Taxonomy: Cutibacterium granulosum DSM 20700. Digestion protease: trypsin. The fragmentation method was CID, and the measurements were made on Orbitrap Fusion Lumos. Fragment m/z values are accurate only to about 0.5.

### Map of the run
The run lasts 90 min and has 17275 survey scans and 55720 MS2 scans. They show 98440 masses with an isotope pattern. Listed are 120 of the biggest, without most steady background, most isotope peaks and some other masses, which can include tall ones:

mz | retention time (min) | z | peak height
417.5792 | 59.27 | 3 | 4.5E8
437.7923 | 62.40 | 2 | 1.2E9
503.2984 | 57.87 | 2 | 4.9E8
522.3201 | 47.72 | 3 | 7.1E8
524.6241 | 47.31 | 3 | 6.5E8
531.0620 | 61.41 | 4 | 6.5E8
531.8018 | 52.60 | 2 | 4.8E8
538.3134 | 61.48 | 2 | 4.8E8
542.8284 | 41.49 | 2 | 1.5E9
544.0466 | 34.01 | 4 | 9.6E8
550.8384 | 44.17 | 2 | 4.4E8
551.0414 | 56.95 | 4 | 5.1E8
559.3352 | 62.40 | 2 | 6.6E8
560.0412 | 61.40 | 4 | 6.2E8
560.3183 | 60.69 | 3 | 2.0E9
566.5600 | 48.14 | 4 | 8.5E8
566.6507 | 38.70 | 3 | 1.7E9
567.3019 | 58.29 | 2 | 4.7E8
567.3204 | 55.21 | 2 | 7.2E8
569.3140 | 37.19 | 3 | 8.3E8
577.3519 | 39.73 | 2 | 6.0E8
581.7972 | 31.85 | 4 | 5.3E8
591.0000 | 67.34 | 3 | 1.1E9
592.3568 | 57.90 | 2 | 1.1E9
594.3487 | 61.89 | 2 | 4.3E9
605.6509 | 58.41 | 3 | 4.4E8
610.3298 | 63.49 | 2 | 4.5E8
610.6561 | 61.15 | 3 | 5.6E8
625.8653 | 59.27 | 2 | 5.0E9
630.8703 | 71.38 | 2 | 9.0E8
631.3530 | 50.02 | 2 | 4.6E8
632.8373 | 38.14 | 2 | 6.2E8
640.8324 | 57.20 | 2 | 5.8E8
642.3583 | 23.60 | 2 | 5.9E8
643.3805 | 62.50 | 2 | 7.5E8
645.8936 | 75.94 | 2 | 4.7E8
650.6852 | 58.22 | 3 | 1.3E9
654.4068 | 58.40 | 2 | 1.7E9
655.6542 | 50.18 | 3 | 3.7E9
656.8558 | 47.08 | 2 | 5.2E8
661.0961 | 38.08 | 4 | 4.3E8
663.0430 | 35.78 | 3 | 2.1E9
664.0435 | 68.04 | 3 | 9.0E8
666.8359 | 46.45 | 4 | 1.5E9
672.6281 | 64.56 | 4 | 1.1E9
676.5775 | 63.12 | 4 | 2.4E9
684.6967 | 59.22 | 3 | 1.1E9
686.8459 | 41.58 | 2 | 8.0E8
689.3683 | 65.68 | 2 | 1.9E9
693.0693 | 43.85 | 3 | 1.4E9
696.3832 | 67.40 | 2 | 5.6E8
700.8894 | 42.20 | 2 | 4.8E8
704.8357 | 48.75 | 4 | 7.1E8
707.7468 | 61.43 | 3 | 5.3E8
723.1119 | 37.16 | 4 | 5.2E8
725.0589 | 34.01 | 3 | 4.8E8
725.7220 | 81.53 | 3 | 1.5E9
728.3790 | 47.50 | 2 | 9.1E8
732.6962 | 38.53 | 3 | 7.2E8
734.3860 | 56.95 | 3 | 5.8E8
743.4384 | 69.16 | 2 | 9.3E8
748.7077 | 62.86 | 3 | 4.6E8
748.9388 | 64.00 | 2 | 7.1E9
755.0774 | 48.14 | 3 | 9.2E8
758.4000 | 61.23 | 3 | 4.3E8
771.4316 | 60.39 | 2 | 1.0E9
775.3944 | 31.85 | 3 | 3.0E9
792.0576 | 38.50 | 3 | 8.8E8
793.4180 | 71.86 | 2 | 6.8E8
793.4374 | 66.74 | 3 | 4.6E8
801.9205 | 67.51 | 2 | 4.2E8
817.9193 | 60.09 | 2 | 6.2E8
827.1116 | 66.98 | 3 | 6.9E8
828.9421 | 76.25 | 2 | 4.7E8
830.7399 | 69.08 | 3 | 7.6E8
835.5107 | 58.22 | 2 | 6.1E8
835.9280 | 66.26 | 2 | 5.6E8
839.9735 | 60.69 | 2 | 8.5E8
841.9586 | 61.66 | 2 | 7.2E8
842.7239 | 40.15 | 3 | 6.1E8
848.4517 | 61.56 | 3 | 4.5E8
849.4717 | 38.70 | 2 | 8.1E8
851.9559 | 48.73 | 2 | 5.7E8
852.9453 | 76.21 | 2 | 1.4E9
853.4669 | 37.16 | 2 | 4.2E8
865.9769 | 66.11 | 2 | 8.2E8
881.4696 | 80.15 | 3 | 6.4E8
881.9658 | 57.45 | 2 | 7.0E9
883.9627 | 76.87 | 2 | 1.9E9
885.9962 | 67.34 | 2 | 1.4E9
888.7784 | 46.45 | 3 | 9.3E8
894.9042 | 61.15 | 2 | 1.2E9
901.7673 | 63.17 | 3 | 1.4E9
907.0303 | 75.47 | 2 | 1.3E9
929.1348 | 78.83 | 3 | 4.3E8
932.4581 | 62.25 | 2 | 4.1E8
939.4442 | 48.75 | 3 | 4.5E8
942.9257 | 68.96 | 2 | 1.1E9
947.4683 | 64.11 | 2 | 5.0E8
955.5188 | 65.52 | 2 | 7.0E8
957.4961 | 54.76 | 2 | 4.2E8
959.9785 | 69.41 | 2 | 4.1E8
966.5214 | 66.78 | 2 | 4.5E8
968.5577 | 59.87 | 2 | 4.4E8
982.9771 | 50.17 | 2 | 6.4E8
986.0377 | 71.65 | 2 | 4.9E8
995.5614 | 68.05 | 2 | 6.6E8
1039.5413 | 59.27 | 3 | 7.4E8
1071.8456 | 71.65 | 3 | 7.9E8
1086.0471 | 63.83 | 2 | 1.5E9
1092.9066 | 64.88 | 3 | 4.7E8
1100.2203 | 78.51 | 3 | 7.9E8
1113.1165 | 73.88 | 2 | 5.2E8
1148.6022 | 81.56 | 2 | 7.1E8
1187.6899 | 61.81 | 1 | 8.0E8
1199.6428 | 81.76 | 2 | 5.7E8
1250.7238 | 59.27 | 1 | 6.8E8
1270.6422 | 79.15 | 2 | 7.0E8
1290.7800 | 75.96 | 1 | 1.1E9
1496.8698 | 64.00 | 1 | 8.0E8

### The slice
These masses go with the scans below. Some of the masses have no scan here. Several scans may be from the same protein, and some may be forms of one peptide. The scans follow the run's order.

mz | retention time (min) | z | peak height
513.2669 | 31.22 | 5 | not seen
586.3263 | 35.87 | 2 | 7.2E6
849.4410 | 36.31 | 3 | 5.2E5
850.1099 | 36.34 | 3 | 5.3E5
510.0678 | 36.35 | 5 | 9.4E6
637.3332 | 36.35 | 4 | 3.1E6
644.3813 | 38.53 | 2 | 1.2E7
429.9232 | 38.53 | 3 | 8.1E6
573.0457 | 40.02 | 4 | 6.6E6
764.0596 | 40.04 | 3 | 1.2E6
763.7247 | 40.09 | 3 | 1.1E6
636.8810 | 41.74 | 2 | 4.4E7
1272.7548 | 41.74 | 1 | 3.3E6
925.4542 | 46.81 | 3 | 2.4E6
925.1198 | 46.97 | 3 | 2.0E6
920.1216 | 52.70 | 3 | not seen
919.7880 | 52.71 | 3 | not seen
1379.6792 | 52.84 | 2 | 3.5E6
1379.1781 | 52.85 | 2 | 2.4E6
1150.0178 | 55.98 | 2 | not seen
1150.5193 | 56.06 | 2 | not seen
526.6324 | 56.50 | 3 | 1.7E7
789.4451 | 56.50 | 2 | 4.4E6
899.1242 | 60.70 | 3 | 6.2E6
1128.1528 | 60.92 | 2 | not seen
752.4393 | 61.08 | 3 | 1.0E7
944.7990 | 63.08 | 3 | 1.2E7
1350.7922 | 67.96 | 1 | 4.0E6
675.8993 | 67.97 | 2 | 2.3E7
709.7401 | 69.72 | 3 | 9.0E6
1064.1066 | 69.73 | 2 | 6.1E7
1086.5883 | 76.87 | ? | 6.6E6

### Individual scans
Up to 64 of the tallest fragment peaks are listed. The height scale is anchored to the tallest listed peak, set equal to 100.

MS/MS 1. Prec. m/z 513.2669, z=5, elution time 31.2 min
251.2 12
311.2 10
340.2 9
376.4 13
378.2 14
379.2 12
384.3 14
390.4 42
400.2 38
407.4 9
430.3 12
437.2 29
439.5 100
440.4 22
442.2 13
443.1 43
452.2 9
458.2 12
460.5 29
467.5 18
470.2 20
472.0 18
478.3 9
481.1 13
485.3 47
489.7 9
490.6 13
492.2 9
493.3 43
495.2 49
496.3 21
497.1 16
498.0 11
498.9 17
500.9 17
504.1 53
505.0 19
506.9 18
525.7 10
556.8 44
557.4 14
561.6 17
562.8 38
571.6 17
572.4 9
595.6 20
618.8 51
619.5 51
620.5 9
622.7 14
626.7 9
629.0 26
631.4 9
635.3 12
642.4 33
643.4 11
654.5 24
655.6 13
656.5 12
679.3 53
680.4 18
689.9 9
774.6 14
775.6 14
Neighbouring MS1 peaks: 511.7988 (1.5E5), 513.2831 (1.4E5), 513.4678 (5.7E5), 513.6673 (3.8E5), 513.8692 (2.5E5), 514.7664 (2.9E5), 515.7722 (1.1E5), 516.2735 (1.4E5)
Sequence: TRAELAHVTAADALKHPTWNM[+15.9949]GR
Estimated confidence: secure, 99%
From: 1-deoxy-D-xylulose 5-phosphate reductoisomerase (dxr, A0A9X5LVE6)
Fragment ions:
m/z 311.2: b3-H2O
m/z 390.4: b7++
m/z 443.1: y11+++
m/z 458.2: b4
m/z 493.3: y4
m/z 561.6: b11++
m/z 562.8: b16+++ or y15+++
m/z 618.8: b12++
m/z 642.4: b6
m/z 643.4: b6 M+1
m/z 654.5: b13++
m/z 679.3: y5
m/z 680.4: y5 M+1

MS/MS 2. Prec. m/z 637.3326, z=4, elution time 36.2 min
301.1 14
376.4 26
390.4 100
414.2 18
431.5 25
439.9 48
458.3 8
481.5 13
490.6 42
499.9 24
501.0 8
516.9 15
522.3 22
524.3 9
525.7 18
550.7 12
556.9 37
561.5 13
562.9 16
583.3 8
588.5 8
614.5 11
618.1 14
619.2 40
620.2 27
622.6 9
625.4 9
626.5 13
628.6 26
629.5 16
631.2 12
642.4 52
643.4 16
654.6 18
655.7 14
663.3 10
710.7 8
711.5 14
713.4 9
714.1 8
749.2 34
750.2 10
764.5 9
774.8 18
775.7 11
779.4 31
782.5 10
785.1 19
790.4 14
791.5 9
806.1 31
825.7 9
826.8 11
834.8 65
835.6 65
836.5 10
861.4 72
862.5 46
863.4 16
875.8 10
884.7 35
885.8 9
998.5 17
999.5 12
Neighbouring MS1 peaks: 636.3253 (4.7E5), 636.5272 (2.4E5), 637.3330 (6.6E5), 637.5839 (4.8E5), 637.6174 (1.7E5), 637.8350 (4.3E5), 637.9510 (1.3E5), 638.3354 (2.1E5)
Relative to scan 1, this peptide measures about 16.00 Da lighter. Recurring here: scan 1's b4, b6, b7++, b11++, b12++ and b13++. Moved by the same mass: scan 1's y5 to 663.3.
Sequence: TRAELAHVTAADALKHPTWNMGR
Estimated confidence: secure, 99%
From: 1-deoxy-D-xylulose 5-phosphate reductoisomerase (dxr, A0A9X5LVE6)
Fragment ions:
m/z 301.1: a3
m/z 390.4: b7++
m/z 439.9: b8++
m/z 458.3: b4
m/z 490.6: b9++
m/z 499.9: y8++ or y13+++
m/z 561.5: b11++
m/z 619.2: b12++
m/z 642.4: b6
m/z 643.4: b6 M+1
m/z 654.6: b13++
m/z 663.3: y5
m/z 713.4: y12++
m/z 749.2: y13++
m/z 764.5: y6
m/z 779.4: b7
m/z 834.8: y15++
m/z 861.4: y7
m/z 862.5: y7 M+1
m/z 884.7: y16++
m/z 998.5: y8
m/z 999.5: y8 M+1

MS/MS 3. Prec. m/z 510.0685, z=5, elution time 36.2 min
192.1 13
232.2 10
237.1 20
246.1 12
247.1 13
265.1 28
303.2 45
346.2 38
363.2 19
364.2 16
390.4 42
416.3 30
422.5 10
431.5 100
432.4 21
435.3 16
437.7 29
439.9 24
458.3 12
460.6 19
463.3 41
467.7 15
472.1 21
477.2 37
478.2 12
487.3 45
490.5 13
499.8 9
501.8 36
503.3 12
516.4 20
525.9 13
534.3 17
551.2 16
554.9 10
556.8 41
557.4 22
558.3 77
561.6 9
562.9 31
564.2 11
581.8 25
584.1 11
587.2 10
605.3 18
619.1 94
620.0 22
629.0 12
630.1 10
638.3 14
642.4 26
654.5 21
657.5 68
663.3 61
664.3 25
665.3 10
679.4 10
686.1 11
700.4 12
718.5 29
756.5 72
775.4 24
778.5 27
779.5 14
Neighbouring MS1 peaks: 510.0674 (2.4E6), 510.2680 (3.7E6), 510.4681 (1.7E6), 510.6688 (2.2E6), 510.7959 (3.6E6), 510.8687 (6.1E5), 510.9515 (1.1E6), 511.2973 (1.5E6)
Same neutral mass as scan 2, at another charge and at about the same time. The peaks in common include that scan's b6, b7++, b8++, b9++, b11++, b12++, b13++ and y5.
Sequence: TRAELAHVTAADALKHPTWNMGR
Estimated confidence: secure, 99%
From: 1-deoxy-D-xylulose 5-phosphate reductoisomerase (dxr, A0A9X5LVE6)
Fragment ions:
m/z 232.2: y2
m/z 363.2: y3
m/z 390.4: b7++
m/z 439.9: b8++
m/z 458.3: b4
m/z 477.2: y4
m/z 478.2: y4 M+1
m/z 490.5: b9++
m/z 525.9: b10++
m/z 561.6: b11++
m/z 562.9: b16+++
m/z 619.1: b12++
m/z 642.4: b6
m/z 654.5: b13++
m/z 663.3: y5
m/z 664.3: y5 M+1

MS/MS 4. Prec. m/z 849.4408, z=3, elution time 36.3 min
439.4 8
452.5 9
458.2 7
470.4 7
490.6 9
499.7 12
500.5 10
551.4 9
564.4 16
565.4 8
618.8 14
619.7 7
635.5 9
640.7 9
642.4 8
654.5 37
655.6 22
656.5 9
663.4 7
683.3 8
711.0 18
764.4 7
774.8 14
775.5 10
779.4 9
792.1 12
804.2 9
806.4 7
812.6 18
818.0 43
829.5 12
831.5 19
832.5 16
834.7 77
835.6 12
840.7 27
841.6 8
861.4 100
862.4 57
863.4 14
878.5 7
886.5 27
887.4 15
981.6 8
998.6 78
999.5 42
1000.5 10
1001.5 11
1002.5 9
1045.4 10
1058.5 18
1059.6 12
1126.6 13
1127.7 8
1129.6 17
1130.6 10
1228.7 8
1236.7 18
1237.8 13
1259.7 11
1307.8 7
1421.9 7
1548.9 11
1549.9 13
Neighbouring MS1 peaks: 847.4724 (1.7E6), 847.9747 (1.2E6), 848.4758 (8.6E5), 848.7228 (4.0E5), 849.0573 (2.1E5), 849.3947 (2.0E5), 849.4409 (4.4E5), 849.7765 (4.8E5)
Same neutral mass as scan 2, in a different charge state and at about the same time. Shared peaks include that scan's b7, b9++, b12++, b13++, y5, y6, y7 and y8.
Sequence: TRAELAHVTAADALKHPTWNMGR
Estimated confidence: secure, 99%
From: 1-deoxy-D-xylulose 5-phosphate reductoisomerase (dxr, A0A9X5LVE6)
Fragment ions:
m/z 458.2: b4
m/z 490.6: b9++
m/z 499.7: y13+++ or y8++
m/z 618.8: b12++
m/z 642.4: b6
m/z 654.5: b13++
m/z 663.4: y5
m/z 711.0: b14++
m/z 764.4: y6
m/z 779.4: b7
m/z 834.7: y15++ or b16-H2O++
m/z 861.4: y7
m/z 862.4: y7 M+1
m/z 878.5: b8
m/z 981.6: y8-NH3
m/z 998.6: y8
m/z 999.5: y8 M+1
m/z 1045.4: y19++
m/z 1126.6: y9
m/z 1127.7: y9 M+1
m/z 1236.7: b12
m/z 1237.8: b12 M+1
m/z 1307.8: b13
m/z 1548.9: b15

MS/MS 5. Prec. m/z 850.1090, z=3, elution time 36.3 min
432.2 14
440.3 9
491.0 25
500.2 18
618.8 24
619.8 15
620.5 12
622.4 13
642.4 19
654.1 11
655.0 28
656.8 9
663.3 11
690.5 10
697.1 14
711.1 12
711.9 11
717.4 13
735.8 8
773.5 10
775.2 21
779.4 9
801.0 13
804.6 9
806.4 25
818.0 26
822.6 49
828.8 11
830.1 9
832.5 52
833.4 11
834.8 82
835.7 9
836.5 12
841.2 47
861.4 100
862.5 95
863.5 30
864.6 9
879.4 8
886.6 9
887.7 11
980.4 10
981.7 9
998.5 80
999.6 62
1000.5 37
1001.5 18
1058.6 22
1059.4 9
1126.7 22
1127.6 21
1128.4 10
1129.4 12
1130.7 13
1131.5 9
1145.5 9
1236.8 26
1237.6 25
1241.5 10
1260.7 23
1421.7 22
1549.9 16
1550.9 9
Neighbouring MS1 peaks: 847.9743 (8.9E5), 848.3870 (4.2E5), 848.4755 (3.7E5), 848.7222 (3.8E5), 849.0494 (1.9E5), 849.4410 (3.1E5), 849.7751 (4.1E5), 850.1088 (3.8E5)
Sequence: TRAELAHVTAADALKHPTWNMGR as its M+2 isotope
Estimated confidence: probable, 90%
From: 1-deoxy-D-xylulose 5-phosphate reductoisomerase (dxr, A0A9X5LVE6)
Fragment ions:
m/z 618.8: b12++
m/z 620.5: y10++
m/z 642.4: b6
m/z 663.3: y5
m/z 711.1: b14++
m/z 775.2: b15++
m/z 779.4: b7
m/z 834.8: y15++
m/z 861.4: y7
m/z 998.5: y8
m/z 999.6: y8 M+1
m/z 1126.7: y9
m/z 1236.8: b12

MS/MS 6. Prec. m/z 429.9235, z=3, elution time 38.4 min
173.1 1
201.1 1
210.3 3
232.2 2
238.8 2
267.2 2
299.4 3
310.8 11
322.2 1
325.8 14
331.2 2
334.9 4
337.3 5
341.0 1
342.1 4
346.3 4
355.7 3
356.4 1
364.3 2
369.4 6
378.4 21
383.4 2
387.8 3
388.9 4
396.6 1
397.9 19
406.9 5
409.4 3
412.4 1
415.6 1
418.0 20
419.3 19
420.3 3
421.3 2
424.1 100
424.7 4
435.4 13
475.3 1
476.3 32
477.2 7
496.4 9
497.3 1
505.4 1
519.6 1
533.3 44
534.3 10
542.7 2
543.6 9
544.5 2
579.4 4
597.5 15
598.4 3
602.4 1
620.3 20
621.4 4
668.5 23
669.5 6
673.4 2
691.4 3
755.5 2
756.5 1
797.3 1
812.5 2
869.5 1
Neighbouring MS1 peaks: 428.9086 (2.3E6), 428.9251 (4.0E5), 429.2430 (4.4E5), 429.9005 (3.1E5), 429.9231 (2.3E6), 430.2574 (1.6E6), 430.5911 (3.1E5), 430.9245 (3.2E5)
Sequence: RLILTASGGPFR
Estimated confidence: secure, 99%
From: 1-deoxy-D-xylulose 5-phosphate reductoisomerase (dxr, A0A9X5LVE6)
Fragment ions:
m/z 210.3: y3++
m/z 267.2: y5++
m/z 299.4: b5++
m/z 310.8: y6++
m/z 325.8: b6-H2O++
m/z 334.9: b6++
m/z 346.3: y7++
m/z 369.4: b7-H2O++
m/z 378.4: b7++
m/z 383.4: b3
m/z 387.8: y8-H2O++
m/z 397.9: b8-H2O++
m/z 406.9: b8++
m/z 419.3: y3
m/z 420.3: y3 M+1
m/z 424.1: prec-H2O+++
m/z 435.4: b9++
m/z 476.3: y4
m/z 477.2: y4 M+1
m/z 496.4: b4
m/z 497.3: b4 M+1
m/z 533.3: y5
m/z 534.3: y5 M+1
m/z 579.4: b5-H2O
m/z 597.5: b5
m/z 598.4: b5 M+1
m/z 620.3: y6
m/z 621.4: y6 M+1
m/z 668.5: b6
m/z 669.5: b6 M+1
m/z 673.4: y7-H2O
m/z 691.4: y7
m/z 755.5: b7
m/z 756.5: b7 M+1
m/z 812.5: b8
m/z 869.5: b9

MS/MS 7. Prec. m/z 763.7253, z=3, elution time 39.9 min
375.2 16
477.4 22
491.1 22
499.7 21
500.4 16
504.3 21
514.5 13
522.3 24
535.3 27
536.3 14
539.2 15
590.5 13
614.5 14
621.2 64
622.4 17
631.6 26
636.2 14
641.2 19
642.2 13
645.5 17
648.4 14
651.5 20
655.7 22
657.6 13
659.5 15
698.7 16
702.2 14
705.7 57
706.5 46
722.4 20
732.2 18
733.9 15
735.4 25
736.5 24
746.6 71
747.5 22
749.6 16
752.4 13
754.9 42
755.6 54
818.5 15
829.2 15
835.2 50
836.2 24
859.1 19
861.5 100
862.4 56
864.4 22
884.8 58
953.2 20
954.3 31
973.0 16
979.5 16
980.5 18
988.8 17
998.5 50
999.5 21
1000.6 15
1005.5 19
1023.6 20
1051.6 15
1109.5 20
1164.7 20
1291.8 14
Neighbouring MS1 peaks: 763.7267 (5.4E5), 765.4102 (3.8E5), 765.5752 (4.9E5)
Compared with scan 4, this peptide measures about 257.15 Da lighter. The peaks in common include that scan's y7 and y8. Moved by the same mass: that scan's b7 to 522.3 (b5 here), b8 to 621.2 (b6 here), b12 to 979.5 (b10 here), b15 to 1291.8 (b13 here).
Sequence: AELAHVTAADALKHPTWNMGR
Estimated confidence: secure, 99%
From: 1-deoxy-D-xylulose 5-phosphate reductoisomerase (dxr, A0A9X5LVE6)
Fragment ions:
m/z 499.7: y13+++ or y8++
m/z 522.3: b5
m/z 621.2: b6
m/z 722.4: b7
m/z 835.2: y15++
m/z 861.5: y7
m/z 862.4: y7 M+1
m/z 864.4: b9
m/z 884.8: y16++
m/z 953.2: y17++
m/z 979.5: b10
m/z 988.8: y18++
m/z 998.5: y8
m/z 999.5: y8 M+1
m/z 1109.5: y20++ or y9-NH3
m/z 1291.8: b13

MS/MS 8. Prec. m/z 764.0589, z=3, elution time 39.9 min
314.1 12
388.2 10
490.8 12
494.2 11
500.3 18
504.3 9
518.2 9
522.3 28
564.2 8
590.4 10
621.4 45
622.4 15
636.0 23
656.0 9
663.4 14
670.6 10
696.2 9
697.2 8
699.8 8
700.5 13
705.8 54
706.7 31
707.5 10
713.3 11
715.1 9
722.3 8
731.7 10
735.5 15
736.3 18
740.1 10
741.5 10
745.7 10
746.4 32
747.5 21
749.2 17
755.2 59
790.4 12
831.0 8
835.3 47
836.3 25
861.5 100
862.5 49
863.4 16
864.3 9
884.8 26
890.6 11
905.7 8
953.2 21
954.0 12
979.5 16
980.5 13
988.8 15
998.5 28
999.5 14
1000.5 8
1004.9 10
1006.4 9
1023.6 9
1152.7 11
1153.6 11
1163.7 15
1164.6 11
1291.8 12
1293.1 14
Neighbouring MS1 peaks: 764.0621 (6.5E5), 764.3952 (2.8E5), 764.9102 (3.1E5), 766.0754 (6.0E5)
Sequence: AELAHVTAADALKHPTWNMGR as its M+1 isotope
Estimated confidence: secure, 99%
From: 1-deoxy-D-xylulose 5-phosphate reductoisomerase (dxr, A0A9X5LVE6)
Fragment ions:
m/z 314.1: b3
m/z 504.3: b5-H2O
m/z 522.3: b5
m/z 590.4: y16+++
m/z 621.4: b6
m/z 622.4: b6 M+1
m/z 636.0: y17+++
m/z 656.0: y11++
m/z 663.4: y5
m/z 705.8: b20+++ or b14-H2O++
m/z 713.3: y12++
m/z 715.1: b14++
m/z 740.1: y13-H2O++ or y20+++
m/z 746.4: y6-H2O
m/z 749.2: y13++
m/z 835.3: y15++
m/z 861.5: y7
m/z 862.5: y7 M+1
m/z 884.8: y16++
m/z 953.2: y17++
m/z 979.5: b10
m/z 988.8: y18++
m/z 998.5: y8
m/z 999.5: y8 M+1
m/z 1163.7: b12
m/z 1164.6: b12 M+1
m/z 1291.8: b13

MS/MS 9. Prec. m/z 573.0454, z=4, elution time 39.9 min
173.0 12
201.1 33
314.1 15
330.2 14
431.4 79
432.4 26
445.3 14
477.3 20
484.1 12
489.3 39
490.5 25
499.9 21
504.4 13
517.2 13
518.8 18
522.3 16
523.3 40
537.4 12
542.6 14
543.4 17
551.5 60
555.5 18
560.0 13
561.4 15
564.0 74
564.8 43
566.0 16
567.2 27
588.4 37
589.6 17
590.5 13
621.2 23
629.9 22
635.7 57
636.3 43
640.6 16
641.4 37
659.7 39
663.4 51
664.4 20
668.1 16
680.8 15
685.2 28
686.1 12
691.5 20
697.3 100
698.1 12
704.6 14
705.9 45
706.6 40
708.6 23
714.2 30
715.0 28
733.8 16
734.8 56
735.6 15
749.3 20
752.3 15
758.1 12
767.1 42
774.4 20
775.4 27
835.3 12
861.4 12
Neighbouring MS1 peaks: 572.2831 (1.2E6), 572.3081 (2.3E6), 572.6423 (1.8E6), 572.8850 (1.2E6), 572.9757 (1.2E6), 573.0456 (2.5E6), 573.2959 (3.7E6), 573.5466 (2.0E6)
The same neutral mass as scan 7, at another charge and at about the same time. Shared peaks include scan 7's b5, b6, y7 and y15++.
Sequence: AELAHVTAADALKHPTWNMGR
Estimated confidence: secure, 99%
From: 1-deoxy-D-xylulose 5-phosphate reductoisomerase (dxr, A0A9X5LVE6)
Fragment ions:
m/z 173.0: a2
m/z 201.1: b2
m/z 314.1: b3
m/z 431.4: b13+++ or y7++
m/z 477.3: y4
m/z 499.9: y8++ or y13+++
m/z 522.3: b5
m/z 523.3: y14+++
m/z 564.0: y9++
m/z 621.2: b6
m/z 659.7: y18+++
m/z 663.4: y5
m/z 664.4: y5 M+1
m/z 697.3: y19+++
m/z 705.9: b20+++ or b14-H2O++
m/z 749.3: y13++
m/z 775.4: b8-H2O or y14-H2O++
m/z 835.3: y15++
m/z 861.4: y7

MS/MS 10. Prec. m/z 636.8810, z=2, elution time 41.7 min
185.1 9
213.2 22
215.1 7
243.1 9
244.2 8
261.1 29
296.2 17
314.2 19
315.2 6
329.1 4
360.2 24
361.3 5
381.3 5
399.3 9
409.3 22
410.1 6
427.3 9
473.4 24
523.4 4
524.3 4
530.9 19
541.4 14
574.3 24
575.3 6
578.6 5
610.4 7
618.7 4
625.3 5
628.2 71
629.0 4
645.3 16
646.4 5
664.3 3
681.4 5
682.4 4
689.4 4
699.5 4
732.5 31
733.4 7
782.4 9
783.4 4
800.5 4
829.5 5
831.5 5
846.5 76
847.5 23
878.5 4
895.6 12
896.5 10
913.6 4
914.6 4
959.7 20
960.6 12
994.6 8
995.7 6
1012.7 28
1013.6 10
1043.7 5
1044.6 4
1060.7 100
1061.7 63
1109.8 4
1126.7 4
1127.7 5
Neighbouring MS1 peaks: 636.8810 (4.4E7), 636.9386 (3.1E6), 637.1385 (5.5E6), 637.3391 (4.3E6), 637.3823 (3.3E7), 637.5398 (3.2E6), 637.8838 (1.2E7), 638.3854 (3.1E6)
Sequence: VITINSATLVNK
Estimated confidence: secure, 99%
From: 1-deoxy-D-xylulose 5-phosphate reductoisomerase (dxr, A0A9X5LVE6)
Fragment ions:
m/z 185.1: a2
m/z 213.2: b2
m/z 243.1: y2-H2O
m/z 261.1: y2
m/z 296.2: b3-H2O
m/z 314.2: b3
m/z 360.2: y3
m/z 361.3: y3 M+1
m/z 399.3: a4
m/z 409.3: b4-H2O
m/z 410.1: b4-H2O M+1
m/z 427.3: b4
m/z 473.4: y4
m/z 523.4: b5-H2O
m/z 530.9: y10++
m/z 541.4: b5
m/z 574.3: y5
m/z 575.3: y5 M+1
m/z 610.4: b6-H2O
m/z 628.2: prec-H2O++
m/z 645.3: y6
m/z 646.4: y6 M+1
m/z 681.4: b7-H2O
m/z 699.5: b7
m/z 732.5: y7
m/z 733.4: y7 M+1
m/z 782.4: b8-H2O
m/z 800.5: b8
m/z 829.5: y8-NH3
m/z 846.5: y8
m/z 847.5: y8 M+1
m/z 895.6: b9-H2O
m/z 913.6: b9
m/z 959.7: y9
m/z 960.6: y9 M+1
m/z 994.6: b10-H2O
m/z 1012.7: b10
m/z 1013.6: b10 M+1
m/z 1060.7: y10
m/z 1061.7: y10 M+1
m/z 1126.7: b11

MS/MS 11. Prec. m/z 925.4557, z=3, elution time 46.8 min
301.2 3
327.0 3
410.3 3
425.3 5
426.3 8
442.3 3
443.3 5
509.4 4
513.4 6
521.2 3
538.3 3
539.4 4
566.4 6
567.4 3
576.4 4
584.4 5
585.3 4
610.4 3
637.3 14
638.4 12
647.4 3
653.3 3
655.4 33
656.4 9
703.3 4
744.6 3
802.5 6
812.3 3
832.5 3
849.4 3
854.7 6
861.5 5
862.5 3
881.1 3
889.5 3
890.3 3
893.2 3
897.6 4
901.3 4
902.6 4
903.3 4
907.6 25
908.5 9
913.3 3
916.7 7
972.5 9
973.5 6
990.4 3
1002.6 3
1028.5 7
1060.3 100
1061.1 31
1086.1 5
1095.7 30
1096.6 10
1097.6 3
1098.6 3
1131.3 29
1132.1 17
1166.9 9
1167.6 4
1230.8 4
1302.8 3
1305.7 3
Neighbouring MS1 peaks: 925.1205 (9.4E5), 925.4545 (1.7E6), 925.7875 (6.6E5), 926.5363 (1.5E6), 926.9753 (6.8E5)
Sequence: LVTQAAAPGQM[+15.9949]VAVDSEHSAFAQC[+57.0215]LR as its M+1 isotope
Estimated confidence: probable, 90%
From: 1-deoxy-D-xylulose 5-phosphate reductoisomerase (dxr, A0A9X5LVE6)
Fragment ions:
m/z 425.3: b4-NH3
m/z 442.3: b4
m/z 513.4: b5
m/z 566.4: b6-H2O
m/z 576.4: y4
m/z 584.4: b6
m/z 637.3: b7-H2O
m/z 647.4: y5
m/z 655.4: b7
m/z 656.4: b7 M+1
m/z 1060.3: y19++
m/z 1095.7: y20++
m/z 1131.3: y21++
m/z 1166.9: y22++
m/z 1230.8: y23++
m/z 1305.7: y11

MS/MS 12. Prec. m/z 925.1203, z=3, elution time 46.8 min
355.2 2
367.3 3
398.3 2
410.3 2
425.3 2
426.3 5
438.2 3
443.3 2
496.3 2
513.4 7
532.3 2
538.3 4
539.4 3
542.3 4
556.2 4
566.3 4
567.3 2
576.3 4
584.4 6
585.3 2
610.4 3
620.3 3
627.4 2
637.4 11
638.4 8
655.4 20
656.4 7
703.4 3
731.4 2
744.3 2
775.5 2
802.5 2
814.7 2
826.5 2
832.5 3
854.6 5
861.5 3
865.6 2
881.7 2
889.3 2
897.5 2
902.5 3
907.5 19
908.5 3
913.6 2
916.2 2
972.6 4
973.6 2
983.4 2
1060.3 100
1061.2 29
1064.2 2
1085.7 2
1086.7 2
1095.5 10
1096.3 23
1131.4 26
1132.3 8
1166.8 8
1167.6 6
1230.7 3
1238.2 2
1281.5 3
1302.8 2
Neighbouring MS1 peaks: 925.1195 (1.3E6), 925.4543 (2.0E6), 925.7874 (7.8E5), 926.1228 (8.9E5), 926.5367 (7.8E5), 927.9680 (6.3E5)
Sequence: LVTQAAAPGQM[+15.9949]VAVDSEHSAFAQC[+57.0215]LR
Estimated confidence: probable, 90%
From: 1-deoxy-D-xylulose 5-phosphate reductoisomerase (dxr, A0A9X5LVE6)
Fragment ions:
m/z 496.3: b5-NH3
m/z 513.4: b5
m/z 566.3: b6-H2O
m/z 567.3: b6-H2O M+1
m/z 576.3: y4
m/z 584.4: b6
m/z 585.3: b6 M+1
m/z 637.4: b7-H2O
m/z 655.4: b7
m/z 656.4: b7 M+1
m/z 1060.3: y19++
m/z 1064.2: b21++
m/z 1095.5: y20++
m/z 1131.4: y21++
m/z 1230.7: y23++

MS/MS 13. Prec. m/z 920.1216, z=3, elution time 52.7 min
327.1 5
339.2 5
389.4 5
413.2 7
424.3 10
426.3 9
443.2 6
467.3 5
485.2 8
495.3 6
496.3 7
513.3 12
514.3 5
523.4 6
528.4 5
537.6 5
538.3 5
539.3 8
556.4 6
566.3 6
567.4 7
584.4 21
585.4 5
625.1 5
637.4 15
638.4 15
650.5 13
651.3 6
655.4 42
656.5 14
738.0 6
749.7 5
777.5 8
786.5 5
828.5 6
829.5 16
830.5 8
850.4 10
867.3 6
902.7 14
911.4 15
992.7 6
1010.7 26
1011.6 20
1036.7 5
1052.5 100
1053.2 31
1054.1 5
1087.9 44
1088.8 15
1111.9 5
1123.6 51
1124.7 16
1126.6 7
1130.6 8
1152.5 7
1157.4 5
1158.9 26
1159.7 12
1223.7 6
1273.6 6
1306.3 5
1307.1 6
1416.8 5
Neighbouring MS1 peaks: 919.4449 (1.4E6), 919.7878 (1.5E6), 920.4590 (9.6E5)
Compared with scan 12, this peptide measures about 15.00 Da lighter. The peaks in common include scan 12's b5, b6 and b7. Shifted by that mass, divided by the ion's charge: that scan's y19++ to 1052.5, y20++ to 1087.9, y21++ to 1123.6.
Sequence: LVTQAAAPGQMVAVDSEHSAFAQ[+0.9840]C[+57.0215]LR
Estimated confidence: favoured, 70%
Next best: LVTQAAAPGQ[+0.9840]MVAVDSEHSAFAQC[+57.0215]LR (outside chance, 10%)
From: 1-deoxy-D-xylulose 5-phosphate reductoisomerase (dxr, A0A9X5LVE6), if the peptide is right
Fragment ions, taking the likeliest candidate:
m/z 424.3: b4-H2O
m/z 495.3: b5-H2O
m/z 496.3: b5-NH3
m/z 513.3: b5
m/z 514.3: b5 M+1
m/z 566.3: b6-H2O
m/z 567.4: b6-NH3
m/z 584.4: b6
m/z 585.4: b6 M+1
m/z 637.4: b7-H2O
m/z 655.4: b7
m/z 656.5: b7 M+1
m/z 777.5: y6-H2O
m/z 902.7: y16-H2O++
m/z 911.4: y16++
m/z 1052.5: y19++
m/z 1087.9: y20++
m/z 1123.6: y21++
m/z 1158.9: y22++
m/z 1273.6: y24++

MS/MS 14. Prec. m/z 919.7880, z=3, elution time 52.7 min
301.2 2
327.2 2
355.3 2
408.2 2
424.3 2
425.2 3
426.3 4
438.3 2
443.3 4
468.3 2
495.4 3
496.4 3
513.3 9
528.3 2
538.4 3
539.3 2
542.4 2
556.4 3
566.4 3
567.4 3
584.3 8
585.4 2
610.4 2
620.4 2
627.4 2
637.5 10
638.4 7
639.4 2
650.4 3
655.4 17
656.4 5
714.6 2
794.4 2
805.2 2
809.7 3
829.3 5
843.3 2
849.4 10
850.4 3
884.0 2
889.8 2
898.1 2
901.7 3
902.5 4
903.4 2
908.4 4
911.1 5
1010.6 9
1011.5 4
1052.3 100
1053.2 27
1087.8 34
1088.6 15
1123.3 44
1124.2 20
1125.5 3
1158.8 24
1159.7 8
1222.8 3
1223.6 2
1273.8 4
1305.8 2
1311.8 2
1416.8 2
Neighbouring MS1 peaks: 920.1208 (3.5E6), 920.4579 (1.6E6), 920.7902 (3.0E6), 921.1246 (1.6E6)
Relative to scan 12, the neutral mass is about 16.00 Da lighter. Recurring here: that scan's b5, b6 and b7. Shifted by that mass, divided by the ion's charge: scan 12's y19++ to 1052.3, y20++ to 1087.8, y21++ to 1123.3, y23++ to 1222.8.
Sequence: LVTQAAAPGQMVAVDSEHSAFAQC[+57.0215]LR
Estimated confidence: probable, 90%
From: 1-deoxy-D-xylulose 5-phosphate reductoisomerase (dxr, A0A9X5LVE6)
Fragment ions:
m/z 424.3: b4-H2O
m/z 425.2: b4-NH3
m/z 495.4: b5-H2O
m/z 496.4: b5-NH3
m/z 513.3: b5
m/z 556.4: a6
m/z 566.4: b6-H2O
m/z 584.3: b6
m/z 585.4: b6 M+1
m/z 627.4: a7
m/z 637.5: b7-H2O
m/z 655.4: b7
m/z 656.4: b7 M+1
m/z 849.4: y24+++
m/z 911.1: y16++
m/z 1052.3: y19++
m/z 1087.8: y20++
m/z 1123.3: y21++
m/z 1158.8: y22++
m/z 1222.8: y23++

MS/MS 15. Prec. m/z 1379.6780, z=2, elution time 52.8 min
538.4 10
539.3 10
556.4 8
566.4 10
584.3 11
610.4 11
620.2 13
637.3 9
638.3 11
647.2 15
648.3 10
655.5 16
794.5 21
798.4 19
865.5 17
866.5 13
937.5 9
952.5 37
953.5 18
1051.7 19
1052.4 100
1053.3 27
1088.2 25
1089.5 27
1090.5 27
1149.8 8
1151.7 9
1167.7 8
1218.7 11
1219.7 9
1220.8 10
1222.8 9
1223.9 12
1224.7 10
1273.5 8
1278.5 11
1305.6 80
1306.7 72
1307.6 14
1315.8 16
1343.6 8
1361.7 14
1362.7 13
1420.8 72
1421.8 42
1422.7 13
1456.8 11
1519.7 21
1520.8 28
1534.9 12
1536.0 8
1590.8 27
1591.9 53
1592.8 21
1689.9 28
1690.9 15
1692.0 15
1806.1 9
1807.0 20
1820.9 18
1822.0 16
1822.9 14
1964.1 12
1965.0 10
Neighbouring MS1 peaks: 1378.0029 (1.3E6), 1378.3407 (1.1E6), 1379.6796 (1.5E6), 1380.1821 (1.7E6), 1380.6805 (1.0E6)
Sequence: LVTQAAAPGQMVAVDSEHSAFAQC[+57.0215]LR as its M+1 isotope
Estimated confidence: favoured, 80%
Next best: LVTQAAAPGQMVAVDSEHSAFAQ[+0.9840]C[+57.0215]LR (outside chance, 15%)
From: 1-deoxy-D-xylulose 5-phosphate reductoisomerase (dxr, A0A9X5LVE6)
Fragment ions, taking the likeliest candidate:
m/z 556.4: a6
m/z 566.4: b6-H2O
m/z 584.3: b6
m/z 637.3: b7-H2O
m/z 655.5: b7
m/z 794.5: y6
m/z 865.5: y7
m/z 937.5: b10
m/z 952.5: y8
m/z 953.5: y8 M+1
m/z 1051.7: b11-NH3
m/z 1052.4: y19++
m/z 1089.5: y9
m/z 1149.8: b12-H2O or y22-H2O++
m/z 1167.7: b12
m/z 1218.7: y10
m/z 1219.7: y10 M+1
m/z 1220.8: b13-H2O
m/z 1222.8: y23++
m/z 1273.5: y24++
m/z 1305.6: y11
m/z 1306.7: y11 M+1
m/z 1420.8: y12
m/z 1421.8: y12 M+1
m/z 1519.7: y13
m/z 1590.8: y14
m/z 1689.9: y15
m/z 1690.9: y15 M+1
m/z 1820.9: y16
m/z 1822.0: y16 M+1
m/z 1964.1: b20
m/z 1965.0: b20 M+1

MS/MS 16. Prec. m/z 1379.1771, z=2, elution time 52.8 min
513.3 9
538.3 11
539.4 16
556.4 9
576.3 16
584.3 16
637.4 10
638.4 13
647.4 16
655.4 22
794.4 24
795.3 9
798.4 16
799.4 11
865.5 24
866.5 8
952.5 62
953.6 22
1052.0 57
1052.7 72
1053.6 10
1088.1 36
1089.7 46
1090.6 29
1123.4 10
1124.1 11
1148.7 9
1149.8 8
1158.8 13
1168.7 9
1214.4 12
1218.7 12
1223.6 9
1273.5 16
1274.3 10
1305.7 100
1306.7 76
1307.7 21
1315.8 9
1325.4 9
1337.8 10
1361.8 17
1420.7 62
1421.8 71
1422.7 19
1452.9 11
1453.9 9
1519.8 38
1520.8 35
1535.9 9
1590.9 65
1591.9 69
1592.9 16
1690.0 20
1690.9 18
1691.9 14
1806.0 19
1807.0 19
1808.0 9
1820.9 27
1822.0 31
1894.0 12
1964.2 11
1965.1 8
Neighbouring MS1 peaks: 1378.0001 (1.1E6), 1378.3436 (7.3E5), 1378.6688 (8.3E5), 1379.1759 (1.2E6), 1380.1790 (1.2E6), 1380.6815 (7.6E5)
The same neutral mass as scan 14, at another charge and at about the same time. Recurring here: scan 14's b5, b7, y19++ and y22++.
Sequence: LVTQAAAPGQMVAVDSEHSAFAQC[+57.0215]LR
Estimated confidence: secure, 99%
From: 1-deoxy-D-xylulose 5-phosphate reductoisomerase (dxr, A0A9X5LVE6)
Fragment ions:
m/z 513.3: b5
m/z 556.4: a6
m/z 576.3: y4
m/z 637.4: b7-H2O
m/z 638.4: b7-NH3
m/z 647.4: y5
m/z 655.4: b7
m/z 794.4: y6
m/z 795.3: y6 M+1
m/z 865.5: y7
m/z 866.5: y7 M+1
m/z 952.5: y8
m/z 953.6: y8 M+1
m/z 1052.0: y19++
m/z 1089.7: y9
m/z 1090.6: y9 M+1
m/z 1158.8: y22++
m/z 1218.7: y10
m/z 1305.7: y11
m/z 1306.7: y11 M+1
m/z 1337.8: b14
m/z 1420.7: y12
m/z 1452.9: b15
m/z 1453.9: b15 M+1
m/z 1519.8: y13
m/z 1520.8: y13 M+1
m/z 1590.9: y14
m/z 1591.9: y14 M+1
m/z 1690.0: y15
m/z 1690.9: y15 M+1
m/z 1806.0: b18
m/z 1807.0: b18 M+1
m/z 1820.9: y16
m/z 1822.0: y16 M+1
m/z 1964.2: b20
m/z 1965.1: b20 M+1

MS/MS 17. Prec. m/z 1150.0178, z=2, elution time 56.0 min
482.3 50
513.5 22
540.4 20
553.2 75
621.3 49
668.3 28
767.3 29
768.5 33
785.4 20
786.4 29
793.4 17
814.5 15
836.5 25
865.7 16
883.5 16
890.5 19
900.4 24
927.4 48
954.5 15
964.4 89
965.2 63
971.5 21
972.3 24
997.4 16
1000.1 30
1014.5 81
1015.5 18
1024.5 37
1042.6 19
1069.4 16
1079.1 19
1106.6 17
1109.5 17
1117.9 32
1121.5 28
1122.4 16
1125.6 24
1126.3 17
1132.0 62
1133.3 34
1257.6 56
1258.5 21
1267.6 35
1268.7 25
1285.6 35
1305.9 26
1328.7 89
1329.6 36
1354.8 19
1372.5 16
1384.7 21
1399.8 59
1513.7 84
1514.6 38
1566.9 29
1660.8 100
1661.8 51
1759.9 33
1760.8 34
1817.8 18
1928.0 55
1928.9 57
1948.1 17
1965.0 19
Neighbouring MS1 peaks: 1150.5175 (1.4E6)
Sequence: AAGTAPAVFNAANESC[+57.0215]VDAFC[+57.0215]R
Estimated confidence: secure, 99%
From: 1-deoxy-D-xylulose 5-phosphate reductoisomerase (dxr, A0A9X5LVE6)
Fragment ions:
m/z 482.3: y3
m/z 540.4: b7
m/z 553.2: y4
m/z 668.3: y5
m/z 767.3: y6
m/z 768.5: b9-H2O
m/z 786.4: b9
m/z 883.5: b10-NH3
m/z 900.4: b10
m/z 927.4: y7
m/z 954.5: b11-NH3
m/z 964.4: y17++
m/z 971.5: b11
m/z 997.4: y8-NH3
m/z 1000.1: y18++
m/z 1014.5: y8
m/z 1015.5: y8 M+1
m/z 1042.6: b12
m/z 1079.1: y20++
m/z 1125.6: y9-H2O
m/z 1257.6: y10
m/z 1258.5: y10 M+1
m/z 1285.6: b14
m/z 1328.7: y11
m/z 1329.6: y11 M+1
m/z 1354.8: b15-H2O
m/z 1399.8: y12
m/z 1513.7: y13
m/z 1514.6: y13 M+1
m/z 1660.8: y14
m/z 1661.8: y14 M+1
m/z 1759.9: y15
m/z 1760.8: y15 M+1
m/z 1817.8: b19
m/z 1928.0: y17
m/z 1928.9: y17 M+1
m/z 1965.0: b20

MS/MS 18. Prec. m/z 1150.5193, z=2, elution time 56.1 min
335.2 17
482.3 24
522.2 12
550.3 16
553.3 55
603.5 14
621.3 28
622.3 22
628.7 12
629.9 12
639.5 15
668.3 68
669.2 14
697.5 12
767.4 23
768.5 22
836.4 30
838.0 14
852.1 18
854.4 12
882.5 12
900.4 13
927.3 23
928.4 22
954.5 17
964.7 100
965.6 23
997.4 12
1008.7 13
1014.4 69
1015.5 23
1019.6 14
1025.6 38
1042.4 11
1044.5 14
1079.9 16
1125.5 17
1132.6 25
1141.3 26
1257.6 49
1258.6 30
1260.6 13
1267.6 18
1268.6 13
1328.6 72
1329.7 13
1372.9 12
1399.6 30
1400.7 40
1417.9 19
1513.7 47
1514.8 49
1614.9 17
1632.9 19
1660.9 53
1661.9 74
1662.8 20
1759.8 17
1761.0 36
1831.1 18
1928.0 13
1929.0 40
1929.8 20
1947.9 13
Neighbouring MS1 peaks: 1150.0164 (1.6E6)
Sequence: AAGTAPAVFNAANESC[+57.0215]VDAFC[+57.0215]R as its M+1 isotope
Estimated confidence: secure, 99%
From: 1-deoxy-D-xylulose 5-phosphate reductoisomerase (dxr, A0A9X5LVE6)
Fragment ions:
m/z 335.2: y2
m/z 482.3: y3
m/z 553.3: y4
m/z 639.5: b8
m/z 668.3: y5
m/z 669.2: y5 M+1
m/z 767.4: y6
m/z 882.5: b10-H2O
m/z 900.4: b10
m/z 927.3: y7
m/z 954.5: b11-NH3
m/z 964.7: y17++
m/z 997.4: y8-NH3
m/z 1014.4: y8
m/z 1015.5: y8 M+1
m/z 1025.6: b12-NH3
m/z 1125.5: y9-H2O
m/z 1141.3: prec-H2O++
m/z 1257.6: y10
m/z 1258.6: y10 M+1
m/z 1328.6: y11
m/z 1329.7: y11 M+1
m/z 1399.6: y12
m/z 1513.7: y13
m/z 1514.8: b16-H2O
m/z 1660.9: y14
m/z 1759.8: y15
m/z 1928.0: y17
m/z 1947.9: b20-NH3

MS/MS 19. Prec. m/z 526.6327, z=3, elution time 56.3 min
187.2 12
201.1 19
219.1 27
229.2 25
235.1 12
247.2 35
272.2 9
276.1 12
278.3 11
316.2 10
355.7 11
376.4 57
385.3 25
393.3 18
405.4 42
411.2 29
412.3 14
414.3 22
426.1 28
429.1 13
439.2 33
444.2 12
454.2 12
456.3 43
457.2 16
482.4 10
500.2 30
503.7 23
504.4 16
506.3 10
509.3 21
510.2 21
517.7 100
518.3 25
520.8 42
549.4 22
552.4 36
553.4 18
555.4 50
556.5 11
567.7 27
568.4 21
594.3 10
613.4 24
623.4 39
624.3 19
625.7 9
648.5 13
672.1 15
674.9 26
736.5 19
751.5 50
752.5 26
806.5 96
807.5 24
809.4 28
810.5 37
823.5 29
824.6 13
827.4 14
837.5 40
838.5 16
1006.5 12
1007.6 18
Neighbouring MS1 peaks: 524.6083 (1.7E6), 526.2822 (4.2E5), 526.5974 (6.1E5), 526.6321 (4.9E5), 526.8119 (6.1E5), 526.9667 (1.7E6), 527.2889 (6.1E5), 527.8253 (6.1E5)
Sequence: QTVDFHVPVVALPR
Estimated confidence: secure, 99%
From: 1-deoxy-D-xylulose 5-phosphate reductoisomerase (dxr, A0A9X5LVE6)
Fragment ions:
m/z 272.2: y2
m/z 376.4: y7++
m/z 385.3: y3
m/z 405.4: b7-H2O++
m/z 414.3: b7++
m/z 426.1: b4-H2O or y8++
m/z 444.2: b4
m/z 456.3: y4
m/z 457.2: y4 M+1
m/z 520.8: prec-H2O+++
m/z 555.4: y5
m/z 556.5: y5 M+1
m/z 567.7: y10++
m/z 625.7: y11++
m/z 674.9: y12++
m/z 751.5: y7
m/z 752.5: y7 M+1
m/z 827.4: b7

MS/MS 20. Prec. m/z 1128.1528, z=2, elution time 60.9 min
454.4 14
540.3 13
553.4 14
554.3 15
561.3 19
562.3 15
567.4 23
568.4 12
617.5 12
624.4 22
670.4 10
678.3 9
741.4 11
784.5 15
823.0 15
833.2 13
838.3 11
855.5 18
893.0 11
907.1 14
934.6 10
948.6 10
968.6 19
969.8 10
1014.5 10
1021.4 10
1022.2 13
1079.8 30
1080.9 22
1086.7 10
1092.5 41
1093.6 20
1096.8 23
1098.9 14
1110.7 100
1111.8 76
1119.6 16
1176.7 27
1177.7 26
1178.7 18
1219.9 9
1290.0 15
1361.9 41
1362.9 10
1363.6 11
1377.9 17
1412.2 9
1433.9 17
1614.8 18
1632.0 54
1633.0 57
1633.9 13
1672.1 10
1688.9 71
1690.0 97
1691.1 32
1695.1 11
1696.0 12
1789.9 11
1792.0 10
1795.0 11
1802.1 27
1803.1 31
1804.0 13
Sequence: KVIILGPTGSIGTQTLDVISSR
Estimated confidence: probable, 90%
From: 1-deoxy-D-xylulose 5-phosphate reductoisomerase (dxr, A0A9X5LVE6)
Fragment ions:
m/z 454.4: b4
m/z 561.3: y5
m/z 567.4: b5
m/z 624.4: b6
m/z 948.6: b10-H2O
m/z 1079.8: b11
m/z 1080.9: b11 M+1
m/z 1119.6: y10
m/z 1176.7: y11
m/z 1219.9: b13-H2O
m/z 1290.0: y12
m/z 1433.9: y14
m/z 1632.0: y16
m/z 1633.0: y16 M+1
m/z 1688.9: y17
m/z 1695.1: b17
m/z 1696.0: b17 M+1
m/z 1802.1: y18
m/z 1803.1: y18 M+1

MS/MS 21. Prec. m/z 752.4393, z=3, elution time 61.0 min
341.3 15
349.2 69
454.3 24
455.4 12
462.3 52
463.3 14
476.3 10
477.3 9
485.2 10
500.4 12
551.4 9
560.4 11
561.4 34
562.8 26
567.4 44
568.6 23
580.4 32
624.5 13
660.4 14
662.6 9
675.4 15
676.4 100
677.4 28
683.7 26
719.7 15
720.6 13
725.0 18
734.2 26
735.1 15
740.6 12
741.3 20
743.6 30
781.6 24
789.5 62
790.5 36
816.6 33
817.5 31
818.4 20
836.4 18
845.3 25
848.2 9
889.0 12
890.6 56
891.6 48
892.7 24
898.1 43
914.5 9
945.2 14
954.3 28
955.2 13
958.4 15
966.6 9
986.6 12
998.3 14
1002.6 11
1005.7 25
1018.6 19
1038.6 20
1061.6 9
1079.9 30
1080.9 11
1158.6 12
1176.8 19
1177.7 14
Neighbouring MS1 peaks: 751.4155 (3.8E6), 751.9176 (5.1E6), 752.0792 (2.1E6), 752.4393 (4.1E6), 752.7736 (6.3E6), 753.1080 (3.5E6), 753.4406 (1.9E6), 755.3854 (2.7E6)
Same neutral mass as scan 20, at another charge and at about the same time. The peaks in common include scan 20's b4, b5, b6, y5 and y11.
Sequence: KVIILGPTGSIGTQTLDVISSR
Estimated confidence: secure, 99%
From: 1-deoxy-D-xylulose 5-phosphate reductoisomerase (dxr, A0A9X5LVE6)
Fragment ions:
m/z 341.3: b3
m/z 349.2: y3
m/z 454.3: b4
m/z 462.3: y4
m/z 463.3: y4 M+1
m/z 561.4: y5
m/z 567.4: b5
m/z 624.5: b6
m/z 676.4: y6
m/z 677.4: y6 M+1
m/z 683.7: b14++
m/z 725.0: b15-H2O++
m/z 734.2: b15++
m/z 781.6: b16-H2O++
m/z 789.5: y7
m/z 816.6: y16++
m/z 848.2: b17++
m/z 890.6: y8
m/z 945.2: b19-H2O++
m/z 954.3: b19++
m/z 958.4: y19++
m/z 966.6: b10
m/z 1018.6: y9
m/z 1061.6: b11-H2O
m/z 1176.8: y11
m/z 1177.7: y11 M+1

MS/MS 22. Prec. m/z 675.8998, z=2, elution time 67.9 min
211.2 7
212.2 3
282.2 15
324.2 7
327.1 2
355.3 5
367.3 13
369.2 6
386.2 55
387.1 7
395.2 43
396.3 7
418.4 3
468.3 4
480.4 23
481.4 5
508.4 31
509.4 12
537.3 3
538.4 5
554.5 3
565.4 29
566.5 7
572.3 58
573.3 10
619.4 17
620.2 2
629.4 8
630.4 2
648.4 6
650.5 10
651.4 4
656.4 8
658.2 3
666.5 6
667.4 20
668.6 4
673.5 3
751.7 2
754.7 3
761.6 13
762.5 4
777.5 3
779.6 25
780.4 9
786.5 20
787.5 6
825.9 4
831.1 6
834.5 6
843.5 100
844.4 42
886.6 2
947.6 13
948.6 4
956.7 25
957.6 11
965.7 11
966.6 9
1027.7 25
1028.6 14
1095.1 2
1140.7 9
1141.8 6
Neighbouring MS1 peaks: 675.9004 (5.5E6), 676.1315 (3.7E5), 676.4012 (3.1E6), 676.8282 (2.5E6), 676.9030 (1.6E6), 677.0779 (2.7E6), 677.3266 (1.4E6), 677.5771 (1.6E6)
Sequence: LPIALGLTWPNR
Estimated confidence: secure, 99%
From: 1-deoxy-D-xylulose 5-phosphate reductoisomerase (dxr, A0A9X5LVE6)
Fragment ions:
m/z 211.2: b2
m/z 324.2: b3
m/z 367.3: a4
m/z 369.2: y3-NH3
m/z 386.2: y3
m/z 387.1: y3 M+1
m/z 395.2: b4
m/z 396.3: b4 M+1
m/z 480.4: a5
m/z 508.4: b5
m/z 509.4: b5 M+1
m/z 565.4: b6
m/z 566.5: b6 M+1
m/z 572.3: y4
m/z 573.3: y4 M+1
m/z 619.4: y11++
m/z 650.5: a7
m/z 656.4: y5-NH3
m/z 673.5: y5
m/z 761.6: b8-H2O
m/z 762.5: b8-H2O M+1
m/z 779.6: b8
m/z 780.4: b8 M+1
m/z 786.5: y6
m/z 787.5: y6 M+1
m/z 843.5: y7
m/z 844.4: y7 M+1
m/z 947.6: b9-H2O
m/z 948.6: b9-H2O M+1
m/z 956.7: y8
m/z 957.6: y8 M+1
m/z 965.7: b9
m/z 966.6: b9 M+1
m/z 1027.7: y9
m/z 1028.6: y9 M+1
m/z 1140.7: y10
m/z 1141.8: y10 M+1

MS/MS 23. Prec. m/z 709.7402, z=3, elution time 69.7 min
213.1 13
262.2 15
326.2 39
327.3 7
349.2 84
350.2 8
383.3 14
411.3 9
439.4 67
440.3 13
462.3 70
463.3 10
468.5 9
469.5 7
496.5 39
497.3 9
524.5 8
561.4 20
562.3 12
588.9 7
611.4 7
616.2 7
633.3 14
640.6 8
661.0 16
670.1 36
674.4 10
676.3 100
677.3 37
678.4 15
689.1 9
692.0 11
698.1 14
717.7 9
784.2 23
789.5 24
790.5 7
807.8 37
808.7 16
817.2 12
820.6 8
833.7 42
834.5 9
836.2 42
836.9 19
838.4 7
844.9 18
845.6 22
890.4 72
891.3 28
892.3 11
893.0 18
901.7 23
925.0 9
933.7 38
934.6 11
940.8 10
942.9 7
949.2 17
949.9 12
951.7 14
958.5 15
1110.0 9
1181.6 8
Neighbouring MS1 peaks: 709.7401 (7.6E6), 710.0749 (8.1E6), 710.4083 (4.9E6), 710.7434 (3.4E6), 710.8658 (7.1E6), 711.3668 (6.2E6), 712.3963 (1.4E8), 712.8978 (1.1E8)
Relative to scan 20, this peptide measures about 128.09 Da lighter. Shared peaks include that scan's y5. Moved by the same mass: that scan's b4 to 326.2 (b3 here), b5 to 439.4 (b4 here), b6 to 496.5 (b5 here), b11 to 951.7 (b10 here).
Sequence: VIILGPTGSIGTQTLDVISSR
Estimated confidence: secure, 99%
From: 1-deoxy-D-xylulose 5-phosphate reductoisomerase (dxr, A0A9X5LVE6)
Fragment ions:
m/z 213.1: b2
m/z 262.2: y2
m/z 326.2: b3
m/z 349.2: y3
m/z 350.2: y3 M+1
m/z 439.4: b4
m/z 440.3: b4 M+1
m/z 462.3: y4
m/z 463.3: y4 M+1
m/z 496.5: b5
m/z 497.3: b5 M+1
m/z 561.4: y5
m/z 588.9: y11++
m/z 661.0: b14-H2O++
m/z 670.1: b14++
m/z 676.3: y6
m/z 677.3: y6 M+1
m/z 689.1: y13++
m/z 717.7: y14++ or b15-H2O++
m/z 784.2: b16++
m/z 789.5: y7
m/z 790.5: y7 M+1
m/z 820.6: b9-H2O
m/z 833.7: b17++
m/z 838.4: b9
m/z 844.9: y17++
m/z 890.4: b18++ or y8
m/z 901.7: y18++
m/z 933.7: b19++
m/z 951.7: b10

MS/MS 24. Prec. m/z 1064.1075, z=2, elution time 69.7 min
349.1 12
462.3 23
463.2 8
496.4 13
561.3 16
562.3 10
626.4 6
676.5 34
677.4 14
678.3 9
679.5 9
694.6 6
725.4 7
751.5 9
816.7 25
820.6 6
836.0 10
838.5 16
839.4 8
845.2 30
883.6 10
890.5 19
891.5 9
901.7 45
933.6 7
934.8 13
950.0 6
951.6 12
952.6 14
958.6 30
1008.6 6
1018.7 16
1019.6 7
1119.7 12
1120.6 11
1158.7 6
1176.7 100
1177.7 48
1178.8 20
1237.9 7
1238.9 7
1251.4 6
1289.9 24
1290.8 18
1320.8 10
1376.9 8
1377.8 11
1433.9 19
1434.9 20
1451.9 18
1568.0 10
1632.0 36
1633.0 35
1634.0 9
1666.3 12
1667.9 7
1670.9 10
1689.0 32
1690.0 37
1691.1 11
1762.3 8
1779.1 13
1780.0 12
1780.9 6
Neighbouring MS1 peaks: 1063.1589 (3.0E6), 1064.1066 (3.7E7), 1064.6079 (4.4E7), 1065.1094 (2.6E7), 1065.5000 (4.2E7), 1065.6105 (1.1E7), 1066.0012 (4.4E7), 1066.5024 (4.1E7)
The same neutral mass as scan 23, at another charge and at about the same time. Shared peaks include scan 23's b9, b10, y3, y4, y5, y6, y17++ and y18++.
Sequence: VIILGPTGSIGTQTLDVISSR
Estimated confidence: secure, 99%
From: 1-deoxy-D-xylulose 5-phosphate reductoisomerase (dxr, A0A9X5LVE6)
Fragment ions:
m/z 349.1: y3
m/z 462.3: y4
m/z 463.2: y4 M+1
m/z 496.4: b5
m/z 561.3: y5
m/z 676.5: y6
m/z 677.4: y6 M+1
m/z 694.6: b7
m/z 751.5: b8
m/z 816.7: y16++
m/z 820.6: b9-H2O
m/z 836.0: y17-H2O++
m/z 838.5: b9
m/z 839.4: b9 M+1
m/z 845.2: y17++
m/z 890.5: y8
m/z 891.5: y8 M+1
m/z 901.7: y18++
m/z 933.6: b10-H2O
m/z 951.6: b10
m/z 1008.6: b11
m/z 1018.7: y9
m/z 1019.6: y9 M+1
m/z 1119.7: y10
m/z 1158.7: y11-H2O
m/z 1176.7: y11
m/z 1177.7: y11 M+1
m/z 1237.9: b13
m/z 1289.9: y12
m/z 1290.8: y12 M+1
m/z 1320.8: b14-H2O
m/z 1376.9: y13
m/z 1433.9: y14
m/z 1434.9: b15-NH3
m/z 1451.9: b15
m/z 1632.0: y16
m/z 1633.0: y16 M+1
m/z 1666.3: b17
m/z 1670.9: y17-H2O
m/z 1689.0: y17
m/z 1690.0: y17 M+1
m/z 1779.1: b18
m/z 1780.0: b18 M+1

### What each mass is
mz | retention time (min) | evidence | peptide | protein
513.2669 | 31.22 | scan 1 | TRAELAHVTAADALKHPTWNM[+15.9949]GR | dxr
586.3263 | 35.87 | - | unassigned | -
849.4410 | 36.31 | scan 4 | TRAELAHVTAADALKHPTWNMGR | dxr
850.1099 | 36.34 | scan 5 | TRAELAHVTAADALKHPTWNMGR as its M+2 isotope | dxr
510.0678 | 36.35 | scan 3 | TRAELAHVTAADALKHPTWNMGR | dxr
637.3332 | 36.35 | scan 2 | TRAELAHVTAADALKHPTWNMGR | dxr
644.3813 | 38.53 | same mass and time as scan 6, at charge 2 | RLILTASGGPFR | dxr
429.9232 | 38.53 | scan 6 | RLILTASGGPFR | dxr
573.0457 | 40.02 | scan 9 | AELAHVTAADALKHPTWNMGR | dxr
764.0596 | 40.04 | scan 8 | AELAHVTAADALKHPTWNMGR as its M+1 isotope | dxr
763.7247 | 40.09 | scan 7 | AELAHVTAADALKHPTWNMGR | dxr
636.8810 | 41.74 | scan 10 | VITINSATLVNK | dxr
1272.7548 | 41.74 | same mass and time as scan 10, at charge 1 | VITINSATLVNK | dxr
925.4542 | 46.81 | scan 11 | LVTQAAAPGQM[+15.9949]VAVDSEHSAFAQC[+57.0215]LR as its M+1 isotope | dxr
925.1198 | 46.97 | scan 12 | LVTQAAAPGQM[+15.9949]VAVDSEHSAFAQC[+57.0215]LR | dxr
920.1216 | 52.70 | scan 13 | LVTQAAAPGQMVAVDSEHSAFAQ[+0.9840]C[+57.0215]LR (uncertain) | dxr, if the peptide is right
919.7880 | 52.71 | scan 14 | LVTQAAAPGQMVAVDSEHSAFAQC[+57.0215]LR | dxr
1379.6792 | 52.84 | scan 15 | LVTQAAAPGQMVAVDSEHSAFAQC[+57.0215]LR as its M+1 isotope (uncertain) | dxr
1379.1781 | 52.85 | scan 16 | LVTQAAAPGQMVAVDSEHSAFAQC[+57.0215]LR | dxr
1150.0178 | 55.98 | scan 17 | AAGTAPAVFNAANESC[+57.0215]VDAFC[+57.0215]R | dxr
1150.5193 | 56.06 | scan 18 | AAGTAPAVFNAANESC[+57.0215]VDAFC[+57.0215]R as its M+1 isotope | dxr
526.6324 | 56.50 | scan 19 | QTVDFHVPVVALPR | dxr
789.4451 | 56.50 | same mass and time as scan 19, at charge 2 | QTVDFHVPVVALPR | dxr
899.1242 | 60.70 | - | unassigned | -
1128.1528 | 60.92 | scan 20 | KVIILGPTGSIGTQTLDVISSR | dxr
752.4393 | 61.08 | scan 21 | KVIILGPTGSIGTQTLDVISSR | dxr
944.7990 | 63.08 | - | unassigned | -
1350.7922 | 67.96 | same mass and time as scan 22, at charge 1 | LPIALGLTWPNR | dxr
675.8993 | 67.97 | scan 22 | LPIALGLTWPNR | dxr
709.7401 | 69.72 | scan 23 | VIILGPTGSIGTQTLDVISSR | dxr
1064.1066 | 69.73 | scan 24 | VIILGPTGSIGTQTLDVISSR | dxr
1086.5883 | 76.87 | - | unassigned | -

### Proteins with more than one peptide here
- Scans 1, 2, 3, 4, 5, 6, 7, 8, 9, 10, 11, 12, 14, 15, 16, 17, 18, 19, 20, 21, 22, 23 and 24: 10 peptides of 1-deoxy-D-xylulose 5-phosphate reductoisomerase (dxr, A0A9X5LVE6). These scans cover residues 3-24, 46-59, 141-166, 175-186, 189-223, 273-284 and 322-343 of its 400 residues. Scan 13 may belong here too.